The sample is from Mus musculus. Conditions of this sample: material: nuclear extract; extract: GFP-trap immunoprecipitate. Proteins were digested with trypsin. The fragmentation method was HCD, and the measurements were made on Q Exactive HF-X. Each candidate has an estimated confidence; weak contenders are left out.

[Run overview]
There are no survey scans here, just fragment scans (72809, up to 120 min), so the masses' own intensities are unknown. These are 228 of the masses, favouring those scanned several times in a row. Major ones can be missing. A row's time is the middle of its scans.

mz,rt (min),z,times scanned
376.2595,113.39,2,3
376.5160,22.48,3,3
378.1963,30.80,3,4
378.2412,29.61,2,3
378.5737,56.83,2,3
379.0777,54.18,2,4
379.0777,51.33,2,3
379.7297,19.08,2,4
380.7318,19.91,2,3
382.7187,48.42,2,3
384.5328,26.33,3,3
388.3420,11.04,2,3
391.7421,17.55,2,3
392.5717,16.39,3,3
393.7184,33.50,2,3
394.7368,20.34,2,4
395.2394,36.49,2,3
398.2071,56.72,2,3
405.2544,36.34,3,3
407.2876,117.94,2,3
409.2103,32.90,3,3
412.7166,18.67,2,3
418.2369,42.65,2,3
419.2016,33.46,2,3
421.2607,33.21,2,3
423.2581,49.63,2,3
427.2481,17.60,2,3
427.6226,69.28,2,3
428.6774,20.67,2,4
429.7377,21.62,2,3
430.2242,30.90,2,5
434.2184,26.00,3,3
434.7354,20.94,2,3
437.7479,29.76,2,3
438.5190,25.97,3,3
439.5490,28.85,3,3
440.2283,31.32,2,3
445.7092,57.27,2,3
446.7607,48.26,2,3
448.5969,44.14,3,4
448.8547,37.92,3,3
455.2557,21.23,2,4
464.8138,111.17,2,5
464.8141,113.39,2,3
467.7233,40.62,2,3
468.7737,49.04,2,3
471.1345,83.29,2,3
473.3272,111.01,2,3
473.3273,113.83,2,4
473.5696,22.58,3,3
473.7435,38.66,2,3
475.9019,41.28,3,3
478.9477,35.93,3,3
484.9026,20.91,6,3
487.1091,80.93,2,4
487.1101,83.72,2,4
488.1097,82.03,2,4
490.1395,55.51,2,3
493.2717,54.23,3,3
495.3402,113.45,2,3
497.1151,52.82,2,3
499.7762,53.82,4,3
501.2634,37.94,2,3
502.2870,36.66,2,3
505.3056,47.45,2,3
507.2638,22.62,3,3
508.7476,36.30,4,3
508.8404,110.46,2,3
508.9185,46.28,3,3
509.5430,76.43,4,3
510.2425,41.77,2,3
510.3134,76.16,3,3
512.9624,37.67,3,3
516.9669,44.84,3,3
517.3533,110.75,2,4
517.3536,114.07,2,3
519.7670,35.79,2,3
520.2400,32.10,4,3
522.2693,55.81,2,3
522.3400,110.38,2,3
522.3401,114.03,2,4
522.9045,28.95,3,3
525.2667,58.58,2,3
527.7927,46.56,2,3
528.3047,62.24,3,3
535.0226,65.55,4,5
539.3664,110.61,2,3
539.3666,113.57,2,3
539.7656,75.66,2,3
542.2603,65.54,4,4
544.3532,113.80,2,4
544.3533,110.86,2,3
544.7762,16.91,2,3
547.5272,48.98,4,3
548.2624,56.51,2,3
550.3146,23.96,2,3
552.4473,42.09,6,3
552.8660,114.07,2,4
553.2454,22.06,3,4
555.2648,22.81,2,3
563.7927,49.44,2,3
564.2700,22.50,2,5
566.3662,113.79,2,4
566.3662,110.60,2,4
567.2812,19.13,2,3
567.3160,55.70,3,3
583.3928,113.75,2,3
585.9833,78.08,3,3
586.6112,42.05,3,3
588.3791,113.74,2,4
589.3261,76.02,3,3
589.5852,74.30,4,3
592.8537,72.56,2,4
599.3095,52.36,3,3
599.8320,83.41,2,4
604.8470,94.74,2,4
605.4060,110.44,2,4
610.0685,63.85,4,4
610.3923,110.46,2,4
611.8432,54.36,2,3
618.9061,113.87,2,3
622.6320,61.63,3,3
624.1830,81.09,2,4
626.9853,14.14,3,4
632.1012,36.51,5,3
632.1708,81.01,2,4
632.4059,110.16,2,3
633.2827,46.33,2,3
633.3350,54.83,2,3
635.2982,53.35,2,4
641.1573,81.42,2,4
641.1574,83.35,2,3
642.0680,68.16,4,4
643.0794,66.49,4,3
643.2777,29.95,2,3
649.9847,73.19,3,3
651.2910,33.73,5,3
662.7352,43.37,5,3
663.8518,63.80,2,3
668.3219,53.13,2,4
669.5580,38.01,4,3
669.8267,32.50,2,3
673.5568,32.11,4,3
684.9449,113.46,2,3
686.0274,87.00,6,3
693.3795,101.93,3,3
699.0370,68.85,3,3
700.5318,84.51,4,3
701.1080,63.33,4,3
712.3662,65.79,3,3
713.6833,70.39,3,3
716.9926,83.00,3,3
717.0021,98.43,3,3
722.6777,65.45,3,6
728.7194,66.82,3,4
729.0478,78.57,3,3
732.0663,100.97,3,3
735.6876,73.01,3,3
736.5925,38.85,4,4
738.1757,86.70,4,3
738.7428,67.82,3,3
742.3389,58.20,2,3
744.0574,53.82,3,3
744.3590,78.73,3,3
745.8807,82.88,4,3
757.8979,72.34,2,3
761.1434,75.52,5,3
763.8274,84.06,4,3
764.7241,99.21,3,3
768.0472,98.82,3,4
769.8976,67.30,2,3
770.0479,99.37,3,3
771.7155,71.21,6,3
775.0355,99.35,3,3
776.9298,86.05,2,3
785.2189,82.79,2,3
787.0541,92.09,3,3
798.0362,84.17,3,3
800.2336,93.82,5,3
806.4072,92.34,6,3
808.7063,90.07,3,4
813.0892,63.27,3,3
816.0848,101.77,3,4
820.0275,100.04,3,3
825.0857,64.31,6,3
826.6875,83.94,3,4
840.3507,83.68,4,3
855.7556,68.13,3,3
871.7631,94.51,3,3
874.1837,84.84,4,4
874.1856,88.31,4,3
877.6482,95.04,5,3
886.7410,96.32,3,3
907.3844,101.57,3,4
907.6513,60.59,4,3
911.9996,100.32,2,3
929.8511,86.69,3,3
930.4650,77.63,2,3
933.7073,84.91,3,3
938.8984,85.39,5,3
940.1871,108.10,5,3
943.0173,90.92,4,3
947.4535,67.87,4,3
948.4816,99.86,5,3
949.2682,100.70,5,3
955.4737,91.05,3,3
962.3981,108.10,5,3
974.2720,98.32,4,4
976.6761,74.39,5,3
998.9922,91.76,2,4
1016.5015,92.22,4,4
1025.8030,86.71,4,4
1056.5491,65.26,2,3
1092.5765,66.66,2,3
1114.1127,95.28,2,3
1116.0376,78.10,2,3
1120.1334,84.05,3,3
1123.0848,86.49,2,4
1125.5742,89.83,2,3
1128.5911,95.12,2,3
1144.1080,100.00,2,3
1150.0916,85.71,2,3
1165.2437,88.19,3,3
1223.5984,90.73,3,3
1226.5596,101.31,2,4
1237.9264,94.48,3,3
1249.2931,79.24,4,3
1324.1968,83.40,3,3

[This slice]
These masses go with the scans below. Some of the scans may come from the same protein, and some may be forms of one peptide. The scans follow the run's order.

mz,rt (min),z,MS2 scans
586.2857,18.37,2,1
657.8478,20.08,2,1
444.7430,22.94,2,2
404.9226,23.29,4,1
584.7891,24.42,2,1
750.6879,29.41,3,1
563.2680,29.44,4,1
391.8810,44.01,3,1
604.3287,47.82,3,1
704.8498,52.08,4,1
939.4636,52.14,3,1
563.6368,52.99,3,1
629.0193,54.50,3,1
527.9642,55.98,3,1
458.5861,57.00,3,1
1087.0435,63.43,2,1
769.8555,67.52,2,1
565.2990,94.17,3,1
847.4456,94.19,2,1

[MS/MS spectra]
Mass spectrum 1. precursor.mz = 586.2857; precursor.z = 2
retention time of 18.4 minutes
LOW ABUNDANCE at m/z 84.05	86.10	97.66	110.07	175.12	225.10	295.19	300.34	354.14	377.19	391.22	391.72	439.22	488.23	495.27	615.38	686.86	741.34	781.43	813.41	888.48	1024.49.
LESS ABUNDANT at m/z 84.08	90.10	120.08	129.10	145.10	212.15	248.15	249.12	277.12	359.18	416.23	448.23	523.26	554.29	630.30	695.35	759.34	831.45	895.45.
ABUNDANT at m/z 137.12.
Assignments: y2 212.15 | y3 359.18 | y4 488.23 | y6 630.30 | y7 759.34 | y8 895.45 | y8^2 448.23 | y9 1024.49 | b2 277.12 | y1-18 137.12 | y3-64 295.19 | y5-64 495.27 | y7-64 695.35 | y7-18 741.34 | y8-64 831.45 | y8-64^2 416.23 | y8-18^2 439.22 | a2 249.12 | parent-64^2 554.29 | immonium E-18 84.05 | immonium F 120.08
Ranked matches:
1) FEK(+8.01)EAAEM(+15.99)GK(+8.01) 0.99

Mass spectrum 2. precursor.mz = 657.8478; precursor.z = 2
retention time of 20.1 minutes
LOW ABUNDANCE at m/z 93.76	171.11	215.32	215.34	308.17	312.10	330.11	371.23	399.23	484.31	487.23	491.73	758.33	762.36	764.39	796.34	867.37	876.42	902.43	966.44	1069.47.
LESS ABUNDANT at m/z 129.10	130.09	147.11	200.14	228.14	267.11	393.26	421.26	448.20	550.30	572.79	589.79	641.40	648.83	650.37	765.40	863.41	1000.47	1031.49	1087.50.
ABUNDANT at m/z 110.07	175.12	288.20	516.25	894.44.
Assignments: y5 650.37 | y6 765.40 | y7 894.44 | y8 1031.49 | y8^2 516.25 | y9^2 572.79 | b2 171.11 | b4 421.26 | b5 550.30 | y7-18 876.42 | a4 393.26 | int(HE) 267.11 | int(GIH) 308.17 | immonium H 110.07
Ranked matches:
1) LGIHEDSQNR(+10.01)K(+8.01) 0.99

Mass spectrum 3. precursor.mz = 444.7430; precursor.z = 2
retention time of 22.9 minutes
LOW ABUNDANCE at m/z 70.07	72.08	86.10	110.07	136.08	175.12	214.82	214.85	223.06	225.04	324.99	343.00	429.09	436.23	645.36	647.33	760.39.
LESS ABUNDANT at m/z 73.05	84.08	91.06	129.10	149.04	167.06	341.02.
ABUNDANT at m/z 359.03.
Assignments: y1 175.12 | y5 645.36 | y6 760.39 | parent-17^2 436.23 | immonium V 72.08 | immonium K-17 84.08 | immonium L/I 86.10
Ranked matches:
1) KDLEVER 0.85

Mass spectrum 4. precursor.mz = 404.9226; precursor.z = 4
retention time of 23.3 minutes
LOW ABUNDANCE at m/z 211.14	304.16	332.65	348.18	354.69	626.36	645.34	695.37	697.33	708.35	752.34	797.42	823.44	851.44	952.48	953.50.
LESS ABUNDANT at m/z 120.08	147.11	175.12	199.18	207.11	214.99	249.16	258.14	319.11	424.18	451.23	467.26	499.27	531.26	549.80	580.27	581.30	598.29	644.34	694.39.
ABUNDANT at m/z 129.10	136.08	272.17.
Assignments: nothing assigned
Ranked matches: none found

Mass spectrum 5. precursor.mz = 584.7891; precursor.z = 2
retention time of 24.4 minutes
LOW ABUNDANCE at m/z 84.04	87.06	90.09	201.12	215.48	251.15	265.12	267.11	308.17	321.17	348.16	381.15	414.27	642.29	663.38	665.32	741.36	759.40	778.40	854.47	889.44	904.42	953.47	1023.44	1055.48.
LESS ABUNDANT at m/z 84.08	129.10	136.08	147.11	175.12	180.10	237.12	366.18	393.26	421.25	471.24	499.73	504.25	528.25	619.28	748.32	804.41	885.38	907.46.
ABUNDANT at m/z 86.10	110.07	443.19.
Compared with scan 2, this peptide measures about 146.12 Da lighter. The peaks in common include scan 2's b4. Moved by the same mass, divided by the ion's charge: that scan's y5 to 504.25 (y4 here), y6 to 619.28 (y5 here), y7 to 748.32 (y6 here), y8 to 885.38 (y7 here), y8^2 to 443.19 (y7^2 here).
Assignments: y1 175.12 | y4 504.25 | y5 619.28 | y6 748.32 | y7 885.38 | y7^2 443.19 | y8^2 499.73 | y9 1055.48 | y9^2 528.25 | b4 421.25 | b6 665.32 | a4 393.26 | int(IH) 251.15 | int(HE) 267.11 | int(GIH) 308.17 | immonium E-18 84.04 | immonium L/I 86.10 | immonium N 87.06 | immonium H 110.07
Ranked matches:
1) LGIHEDSQNR 0.99

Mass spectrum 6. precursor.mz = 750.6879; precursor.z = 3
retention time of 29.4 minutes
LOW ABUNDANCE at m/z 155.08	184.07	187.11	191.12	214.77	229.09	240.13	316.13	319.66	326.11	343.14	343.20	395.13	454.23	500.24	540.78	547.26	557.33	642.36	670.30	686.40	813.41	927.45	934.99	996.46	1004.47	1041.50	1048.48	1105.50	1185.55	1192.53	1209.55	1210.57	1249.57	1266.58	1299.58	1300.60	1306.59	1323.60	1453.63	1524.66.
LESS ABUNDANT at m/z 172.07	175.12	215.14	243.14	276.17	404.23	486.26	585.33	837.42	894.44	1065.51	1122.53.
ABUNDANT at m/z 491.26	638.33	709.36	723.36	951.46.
Assignments: y1 175.12 | y2 276.17 | y3 404.23 | y4 491.26 | y5 638.33 | y5^2 319.66 | y6 709.36 | y8 837.42 | y9 894.44 | y10 951.46 | y11 1065.51 | y12 1122.53 | y13 1209.55 | y14 1266.58 | y15 1323.60 | y22^2 1004.47 | b2 243.14 | b4 486.26 | b5 585.33 | b8 813.41 | b9 927.45 | b11 1041.50 | b13 1185.55 | b14 1299.58 | y11-17 1048.48 | y12-17 1105.50 | y13-17 1192.53 | b15-17^2 670.30 | b17-17 1453.63 | b18-17 1524.66 | a2 215.14 | a5 557.33 | int(GN) 172.07 | int(NN) 229.09 | int(NGGS) 316.13 | int(GGNN) 343.14 | int(KDV) 343.20
Ranked matches:
1) IEKDVGGNNGGSGNGGGAAFSQTR 0.99

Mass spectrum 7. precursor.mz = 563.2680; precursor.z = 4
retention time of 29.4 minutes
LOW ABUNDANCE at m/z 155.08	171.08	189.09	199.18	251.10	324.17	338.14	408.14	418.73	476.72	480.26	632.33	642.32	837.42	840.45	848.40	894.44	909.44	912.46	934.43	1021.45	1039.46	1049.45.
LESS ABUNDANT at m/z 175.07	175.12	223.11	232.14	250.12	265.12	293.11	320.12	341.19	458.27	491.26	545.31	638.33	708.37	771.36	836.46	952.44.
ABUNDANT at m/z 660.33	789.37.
Same neutral mass as scan 6, at another charge and at about the same time. Recurring here: scan 6's y1, y4, y5, y8 and y9.
Assignments: y1 175.12 | y4 491.26 | y5 638.33 | y8 837.42 | y9 894.44 | b18^2 771.36 | y10-17 934.43 | b9-18 909.44
Ranked matches:
1) IEKDVGGNNGGSGNGGGAAFSQTR 0.90

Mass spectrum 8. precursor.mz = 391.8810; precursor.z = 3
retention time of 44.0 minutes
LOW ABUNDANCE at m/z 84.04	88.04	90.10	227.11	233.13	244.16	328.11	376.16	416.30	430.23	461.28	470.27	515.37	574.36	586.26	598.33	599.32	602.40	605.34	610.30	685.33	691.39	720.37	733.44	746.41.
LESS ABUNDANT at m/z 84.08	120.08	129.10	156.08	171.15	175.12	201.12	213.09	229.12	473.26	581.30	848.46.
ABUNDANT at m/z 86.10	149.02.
Assignments: y3 416.30 | y4 515.37 | y5 602.40 | y6 733.44 | y7 848.46 | y8^2 473.26 | b2 229.12 | y1-18 129.10 | a2 201.12 | int(DPD) 328.11 | immonium K-17 84.08 | immonium L/I 86.10 | immonium D 88.04
Ranked matches:
1) IDPDMSVLRK 0.99

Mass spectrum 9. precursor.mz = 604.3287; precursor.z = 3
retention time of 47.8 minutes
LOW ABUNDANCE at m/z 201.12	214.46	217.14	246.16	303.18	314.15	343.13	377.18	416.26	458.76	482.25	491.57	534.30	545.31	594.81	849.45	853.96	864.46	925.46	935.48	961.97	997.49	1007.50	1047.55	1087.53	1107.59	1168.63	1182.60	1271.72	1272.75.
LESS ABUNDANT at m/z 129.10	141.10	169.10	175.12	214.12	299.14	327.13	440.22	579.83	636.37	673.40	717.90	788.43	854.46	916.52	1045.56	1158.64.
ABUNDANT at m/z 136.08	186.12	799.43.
Assignments: y1 175.12 | y2 303.18 | y3 416.26 | y4 545.31 | y5 673.40 | y6 788.43 | y7 916.52 | y7^2 458.76 | y8 1045.56 | y9 1158.64 | y9^2 579.83 | y10 1271.72 | y10^2 636.37 | y11^2 717.90 | y12^2 799.43 | b2 214.12 | b3 377.18 | a2 186.12 | int(YY-28) 299.14 | int(YY) 327.13 | int(YYL) 440.22 | immonium Y 136.08
Ranked matches:
1) NVYYLLEKDKEIQR 0.99

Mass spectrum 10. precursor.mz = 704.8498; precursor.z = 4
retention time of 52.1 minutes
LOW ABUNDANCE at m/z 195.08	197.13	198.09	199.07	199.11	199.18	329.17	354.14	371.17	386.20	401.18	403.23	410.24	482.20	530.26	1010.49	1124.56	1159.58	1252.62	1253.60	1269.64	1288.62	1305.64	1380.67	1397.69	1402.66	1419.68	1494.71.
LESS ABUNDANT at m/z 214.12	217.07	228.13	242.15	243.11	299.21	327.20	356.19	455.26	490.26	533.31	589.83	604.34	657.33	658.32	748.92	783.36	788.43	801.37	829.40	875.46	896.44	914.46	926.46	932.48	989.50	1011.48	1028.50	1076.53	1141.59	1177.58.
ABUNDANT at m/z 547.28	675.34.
Assignments: y3 403.23 | y4 490.26 | y5 547.28 | y6 675.34 | y7 788.43 | y8 875.46 | y9 932.48 | y10 989.50 | y11 1076.53 | y12 1177.58 | y13 1305.64 | y14 1419.68 | b3 214.12 | b4 327.20 | b5 455.26 | b9 801.37 | b10 914.46 | b11 1028.50 | b12 1141.59 | b13 1269.64 | y3-17 386.20 | y5-17 530.26 | y6-18 657.33 | y6-17 658.32 | y6-18^2 329.17 | y12-18 1159.58 | y13-17 1288.62 | y14-17 1402.66 | y16-18^2 829.40 | b9-18 783.36 | b10-18 896.44 | b11-18 1010.49 | b11-17 1011.48 | b12-17 1124.56 | b13-17 1252.62 | b14-17 1380.67 | b15-17 1494.71 | a4 299.21 | int(LN) 228.13 | int(LQ) 242.15 | int(QN) 243.11 | int(NIQ) 356.19 | int(QQN) 371.17 | int(QGSQ) 401.18
Ranked matches:
1) VGGLQGSDSLNIQQNQTSGGSLQGSQQK 0.99

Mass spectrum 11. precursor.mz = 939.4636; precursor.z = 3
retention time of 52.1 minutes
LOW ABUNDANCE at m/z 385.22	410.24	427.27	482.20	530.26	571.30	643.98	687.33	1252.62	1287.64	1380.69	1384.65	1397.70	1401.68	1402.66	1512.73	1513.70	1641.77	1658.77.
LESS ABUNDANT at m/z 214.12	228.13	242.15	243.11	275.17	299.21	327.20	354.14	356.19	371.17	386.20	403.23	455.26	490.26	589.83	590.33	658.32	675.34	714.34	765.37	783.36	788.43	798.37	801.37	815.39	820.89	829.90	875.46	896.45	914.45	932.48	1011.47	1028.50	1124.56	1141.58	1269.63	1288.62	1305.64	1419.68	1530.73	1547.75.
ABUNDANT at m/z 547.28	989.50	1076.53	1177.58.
Same neutral mass as scan 10, in a different charge state and at about the same time. Recurring here: that scan's y7, y8, y9, y10, y11, y12, y13 and y14.
Assignments: y2 275.17 | y3 403.23 | y4 490.26 | y5 547.28 | y6 675.34 | y7 788.43 | y8 875.46 | y9 932.48 | y10 989.50 | y11 1076.53 | y12 1177.58 | y13 1305.64 | y14 1419.68 | y15 1547.75 | b3 214.12 | b4 327.20 | b5 455.26 | b8 714.34 | b9 801.37 | b10 914.45 | b11 1028.50 | b12 1141.58 | b13 1269.63 | b14 1397.70 | y3-18 385.22 | y3-17 386.20 | y5-17 530.26 | y6-17 658.32 | y13-18 1287.64 | y13-17 1288.62 | y14-18 1401.68 | y14-17 1402.66 | y15-17 1530.73 | y15-18^2 765.37 | y16-17 1658.77 | y16-17^2 829.90 | b9-18 783.36 | b10-18 896.45 | b11-17 1011.47 | b12-17 1124.56 | b13-17 1252.62 | a4 299.21 | a5 427.27 | int(LN) 228.13 | int(LQ) 242.15 | int(QN) 243.11 | int(NIQ) 356.19 | int(QQN) 371.17
Ranked matches:
1) VGGLQGSDSLNIQQNQTSGGSLQGSQQK 0.99

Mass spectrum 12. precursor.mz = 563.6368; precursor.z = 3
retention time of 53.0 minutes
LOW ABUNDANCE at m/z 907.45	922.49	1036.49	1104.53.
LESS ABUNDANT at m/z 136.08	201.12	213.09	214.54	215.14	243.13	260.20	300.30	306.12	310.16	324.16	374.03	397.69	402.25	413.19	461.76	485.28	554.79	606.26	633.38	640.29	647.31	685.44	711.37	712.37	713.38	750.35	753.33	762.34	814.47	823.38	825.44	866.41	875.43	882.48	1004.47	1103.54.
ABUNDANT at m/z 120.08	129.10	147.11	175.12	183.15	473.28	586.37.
Assignments: y1 175.12 | y3 402.25 | y4 473.28 | y5 586.37 | y6 685.44 | y7 814.47 | b7 762.34 | b8 875.43 | b9 1004.47 | b10 1103.54 | b4-18^2 243.13 | immonium Y 136.08
Ranked matches:
1) KYNPDSGLEVLAVQR 0.99

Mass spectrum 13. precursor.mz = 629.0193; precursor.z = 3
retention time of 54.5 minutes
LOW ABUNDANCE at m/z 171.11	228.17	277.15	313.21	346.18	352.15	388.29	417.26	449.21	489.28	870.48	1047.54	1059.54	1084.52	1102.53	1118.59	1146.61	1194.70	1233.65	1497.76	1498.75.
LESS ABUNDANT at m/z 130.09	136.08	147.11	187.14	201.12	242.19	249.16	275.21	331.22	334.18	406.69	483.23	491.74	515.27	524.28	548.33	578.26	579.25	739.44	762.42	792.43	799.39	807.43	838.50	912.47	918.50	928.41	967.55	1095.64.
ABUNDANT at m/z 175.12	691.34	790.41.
Assignments: y1 147.11 | y2 275.21 | y3 388.29 | y6 739.44 | y7 838.50 | y8 967.55 | y9 1095.64 | y9^2 548.33 | b3 449.21 | b4 578.26 | b5 691.34 | b5^2 346.18 | b6 790.41 | b7 918.50 | b8 1047.54 | b8^2 524.28 | b9 1146.61 | b10 1233.65 | b12 1497.76 | y1-17 130.09 | b8-18^2 515.27 | a6 762.42 | int(VK) 228.17 | int(IK) 242.19 | int(YI-28) 249.16 | int(YI) 277.15 | int(STY) 352.15 | immonium Y 136.08
Ranked matches:
1) RYEEIVKEVSTYIKK 0.99

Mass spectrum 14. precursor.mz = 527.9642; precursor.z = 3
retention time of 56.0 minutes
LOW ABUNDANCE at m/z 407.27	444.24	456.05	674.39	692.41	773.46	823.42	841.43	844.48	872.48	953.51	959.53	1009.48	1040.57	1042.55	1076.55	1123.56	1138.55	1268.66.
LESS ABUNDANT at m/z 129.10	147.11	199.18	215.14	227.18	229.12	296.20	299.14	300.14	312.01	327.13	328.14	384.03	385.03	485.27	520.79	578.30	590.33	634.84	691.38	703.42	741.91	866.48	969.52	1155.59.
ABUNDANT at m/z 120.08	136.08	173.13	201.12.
Assignments: y1 147.11 | y3 407.27 | y7 872.48 | y8 969.52 | y8^2 485.27 | y9 1040.57 | y9^2 520.79 | y10 1155.59 | y10^2 578.30 | y11^2 634.84 | y12^2 691.38 | y13^2 741.91 | b2 201.12 | y1-18 129.10 | b3-18 296.20 | a2 173.13 | int(II-28) 199.18 | int(TI) 215.14 | int(II) 227.18 | int(ID) 229.12 | immonium F 120.08
Ranked matches:
1) VTIIDAPGHRDFIK 0.99

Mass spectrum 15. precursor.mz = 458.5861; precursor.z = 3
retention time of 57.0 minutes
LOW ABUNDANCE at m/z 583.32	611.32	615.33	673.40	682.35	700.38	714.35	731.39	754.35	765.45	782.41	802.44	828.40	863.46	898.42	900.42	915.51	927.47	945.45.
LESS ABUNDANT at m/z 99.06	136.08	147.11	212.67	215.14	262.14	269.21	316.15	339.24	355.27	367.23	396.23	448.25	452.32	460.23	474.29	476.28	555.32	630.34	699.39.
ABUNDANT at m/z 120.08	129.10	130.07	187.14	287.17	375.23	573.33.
Assignments: y4 460.23 | y6 630.34 | y7 731.39 | b2 215.14 | y4-64 396.23 | y7-17 714.35 | y8-64 782.41 | y8-18 828.40 | y9-18 927.47 | a2 187.14
Ranked matches:
1) TLTIVDTGIGM(+15.99)TK(+8.01) 0.25
2) TLTLVDTGIGM(+15.99)TK(+8.01) 0.25

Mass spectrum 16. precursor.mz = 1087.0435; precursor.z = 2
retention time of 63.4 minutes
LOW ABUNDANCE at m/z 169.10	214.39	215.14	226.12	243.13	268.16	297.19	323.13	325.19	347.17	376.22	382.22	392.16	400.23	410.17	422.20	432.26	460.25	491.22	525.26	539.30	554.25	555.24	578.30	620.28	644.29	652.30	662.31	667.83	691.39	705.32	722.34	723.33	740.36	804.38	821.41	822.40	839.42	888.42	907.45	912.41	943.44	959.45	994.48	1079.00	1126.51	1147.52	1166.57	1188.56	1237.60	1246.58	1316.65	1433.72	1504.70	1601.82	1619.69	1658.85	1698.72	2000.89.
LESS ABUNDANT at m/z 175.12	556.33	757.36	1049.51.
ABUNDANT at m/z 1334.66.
Assignments: y4 376.22 | y6 578.30 | y7 691.39 | y9 907.45 | y10 994.48 | y12 1166.57 | y13 1237.60 | y14 1334.66 | y14^2 667.83 | y15 1433.72 | y17 1601.82 | y18 1658.85 | b2 243.13 | b8 740.36 | b9 839.42 | y14-18 1316.65 | b6-18 554.25 | b6-17 555.24 | b7-17 652.30 | b8-18 722.34 | b8-17 723.33 | b9-18 821.41 | b9-17 822.40 | a2 215.14 | int(PA) 169.10 | int(GPA) 226.12 | int(PAV) 268.16 | int(GPAV) 325.19
Ranked matches:
1) ELASNGPAVPATASSEIMASAAK 0.99

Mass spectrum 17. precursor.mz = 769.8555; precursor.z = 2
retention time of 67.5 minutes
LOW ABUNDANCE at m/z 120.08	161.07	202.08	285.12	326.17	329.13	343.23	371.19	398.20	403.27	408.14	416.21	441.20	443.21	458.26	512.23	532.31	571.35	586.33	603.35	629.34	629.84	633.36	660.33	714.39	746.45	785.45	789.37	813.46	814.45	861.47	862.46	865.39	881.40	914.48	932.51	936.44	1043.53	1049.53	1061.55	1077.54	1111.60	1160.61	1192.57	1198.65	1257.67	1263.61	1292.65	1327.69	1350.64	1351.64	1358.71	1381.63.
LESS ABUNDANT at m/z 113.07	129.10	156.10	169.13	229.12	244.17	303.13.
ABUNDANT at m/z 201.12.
Assignments: y2 244.17 | y3 343.23 | y4 458.26 | y5 571.35 | y7 785.45 | y8 914.48 | y9 1077.54 | y10 1192.57 | y11 1263.61 | y12 1350.64 | y1-18 129.10 | b4-18 329.13 | a2 161.07 | y12 M+1 1351.64
Ranked matches:
1) GMSADYEDVLDVPK 0.99
Likely also present: DISNTLIMLADKHAKETEEESETPVEADLTEKQK (5+, m/z 769.38): b2 229.12 | y3 403.27 | y4 532.31 | y5 633.36 | y7 861.47 | y8 932.51 | y9 1061.55 | y10 1160.61 | y11 1257.67

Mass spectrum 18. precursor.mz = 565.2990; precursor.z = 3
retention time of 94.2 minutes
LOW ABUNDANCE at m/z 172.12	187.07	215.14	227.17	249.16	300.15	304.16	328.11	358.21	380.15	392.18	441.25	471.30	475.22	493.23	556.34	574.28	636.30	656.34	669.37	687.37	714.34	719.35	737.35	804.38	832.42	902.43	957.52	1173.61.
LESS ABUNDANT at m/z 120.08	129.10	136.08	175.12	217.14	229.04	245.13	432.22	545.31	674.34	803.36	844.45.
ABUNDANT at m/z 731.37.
Assignments: y1 175.12 | y2 304.16 | y3 432.22 | y4 545.31 | y5 674.34 | y6 731.37 | y7 844.45 | y10 1173.61 | b2 245.13 | b3 358.21 | b5 636.30 | b6 737.35 | y5-18 656.34 | y6-17 714.34 | b6-18 719.35 | b7-18 832.42 | a2 217.14 | int(GE) 187.07 | int(TL) 215.14 | int(LL) 227.17 | int(LGE) 300.15 | int(YDT) 380.15 | int(LYD) 392.18 | int(LYDT) 493.23 | immonium Y 136.08
Ranked matches:
1) MLLYDTLLGELQER 0.99

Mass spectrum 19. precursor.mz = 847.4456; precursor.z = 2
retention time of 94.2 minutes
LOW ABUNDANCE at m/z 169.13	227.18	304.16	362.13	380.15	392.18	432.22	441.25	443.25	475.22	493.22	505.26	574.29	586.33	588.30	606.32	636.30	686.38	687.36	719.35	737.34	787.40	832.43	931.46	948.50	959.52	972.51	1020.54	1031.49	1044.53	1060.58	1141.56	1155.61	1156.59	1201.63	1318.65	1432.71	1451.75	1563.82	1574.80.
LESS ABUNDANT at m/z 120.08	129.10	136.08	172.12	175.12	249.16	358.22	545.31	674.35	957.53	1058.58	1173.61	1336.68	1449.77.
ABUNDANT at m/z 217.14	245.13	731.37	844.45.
Same neutral mass as scan 18, in a different charge state and at about the same time. Recurring here: that scan's y1, y2, y3, y4, y5, y6, y7 and y10.
Assignments: y1 175.12 | y2 304.16 | y3 432.22 | y4 545.31 | y5 674.35 | y6 731.37 | y7 844.45 | y8 957.53 | y9 1058.58 | y10 1173.61 | y11 1336.68 | y12 1449.77 | b2 245.13 | b3 358.22 | b5 636.30 | b9 1020.54 | y10-18 1155.61 | y10-17 1156.59 | b6-18 719.35 | b7-18 832.43 | a2 217.14 | int(LL) 227.18 | int(YDT-18) 362.13 | int(YDT) 380.15 | int(LYD) 392.18 | int(DTLL) 443.25 | immonium Y 136.08
Ranked matches:
1) MLLYDTLLGELQER 0.99

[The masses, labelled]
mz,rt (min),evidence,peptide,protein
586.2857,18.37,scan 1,FEK(+8.01)EAAEM(+15.99)GK(+8.01),Eef1a1 (or a close relative)
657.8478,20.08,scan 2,LGIHEDSQNR(+10.01)K(+8.01),Hsp90aa1
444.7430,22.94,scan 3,KDLEVER,Cep55
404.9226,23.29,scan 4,no label,-
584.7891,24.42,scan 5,LGIHEDSQNR,Hsp90aa1
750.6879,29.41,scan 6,IEKDVGGNNGGSGNGGGAAFSQTR,Sp1
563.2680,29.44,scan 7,IEKDVGGNNGGSGNGGGAAFSQTR,Sp1
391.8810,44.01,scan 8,IDPDMSVLRK,Taf2
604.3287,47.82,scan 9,NVYYLLEKDKEIQR,Cep55
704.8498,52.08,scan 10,VGGLQGSDSLNIQQNQTSGGSLQGSQQK,Sp1
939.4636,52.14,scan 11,VGGLQGSDSLNIQQNQTSGGSLQGSQQK,Sp1
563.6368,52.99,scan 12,KYNPDSGLEVLAVQR,Dhx33
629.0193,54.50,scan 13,RYEEIVKEVSTYIKK,Eef1a1
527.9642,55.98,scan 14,VTIIDAPGHRDFIK,Eef1a1
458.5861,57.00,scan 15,TLTIVDTGIGM(+15.99)TK(+8.01) (only a guess),"Hsp90aa1 (or a close relative), if the peptide is right"
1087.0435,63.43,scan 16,ELASNGPAVPATASSEIMASAAK,Topors
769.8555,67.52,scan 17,GMSADYEDVLDVPK,Zcchc9
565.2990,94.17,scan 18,MLLYDTLLGELQER,Brms1
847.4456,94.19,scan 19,MLLYDTLLGELQER,Brms1

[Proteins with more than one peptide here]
- Scans 1, 13 and 14: 3 peptides of Elongation factor 1-alpha 1 (Eef1a1, P10126). These scans cover residues 42-51, 87-100 and 166-180 of its 462 residues. 1 of the peptides could also come from a close relative.
- Scans 2 and 5: 2 peptides of Heat shock protein HSP 90-alpha (Hsp90aa1, P07901). These scans cover residues 448-458 of its 733 residues. Scan 15 may belong here too.
- Scans 3 and 9: 2 peptides of Centrosomal protein of 55 kDa (Cep55, Q8BT07). These scans cover residues 73-86 and 245-251 of its 462 residues.
- Scans 6, 7, 10 and 11: 2 peptides of Transcription factor Sp1 (Sp1, O89090). These scans cover residues 17-40 and 361-388 of its 784 residues.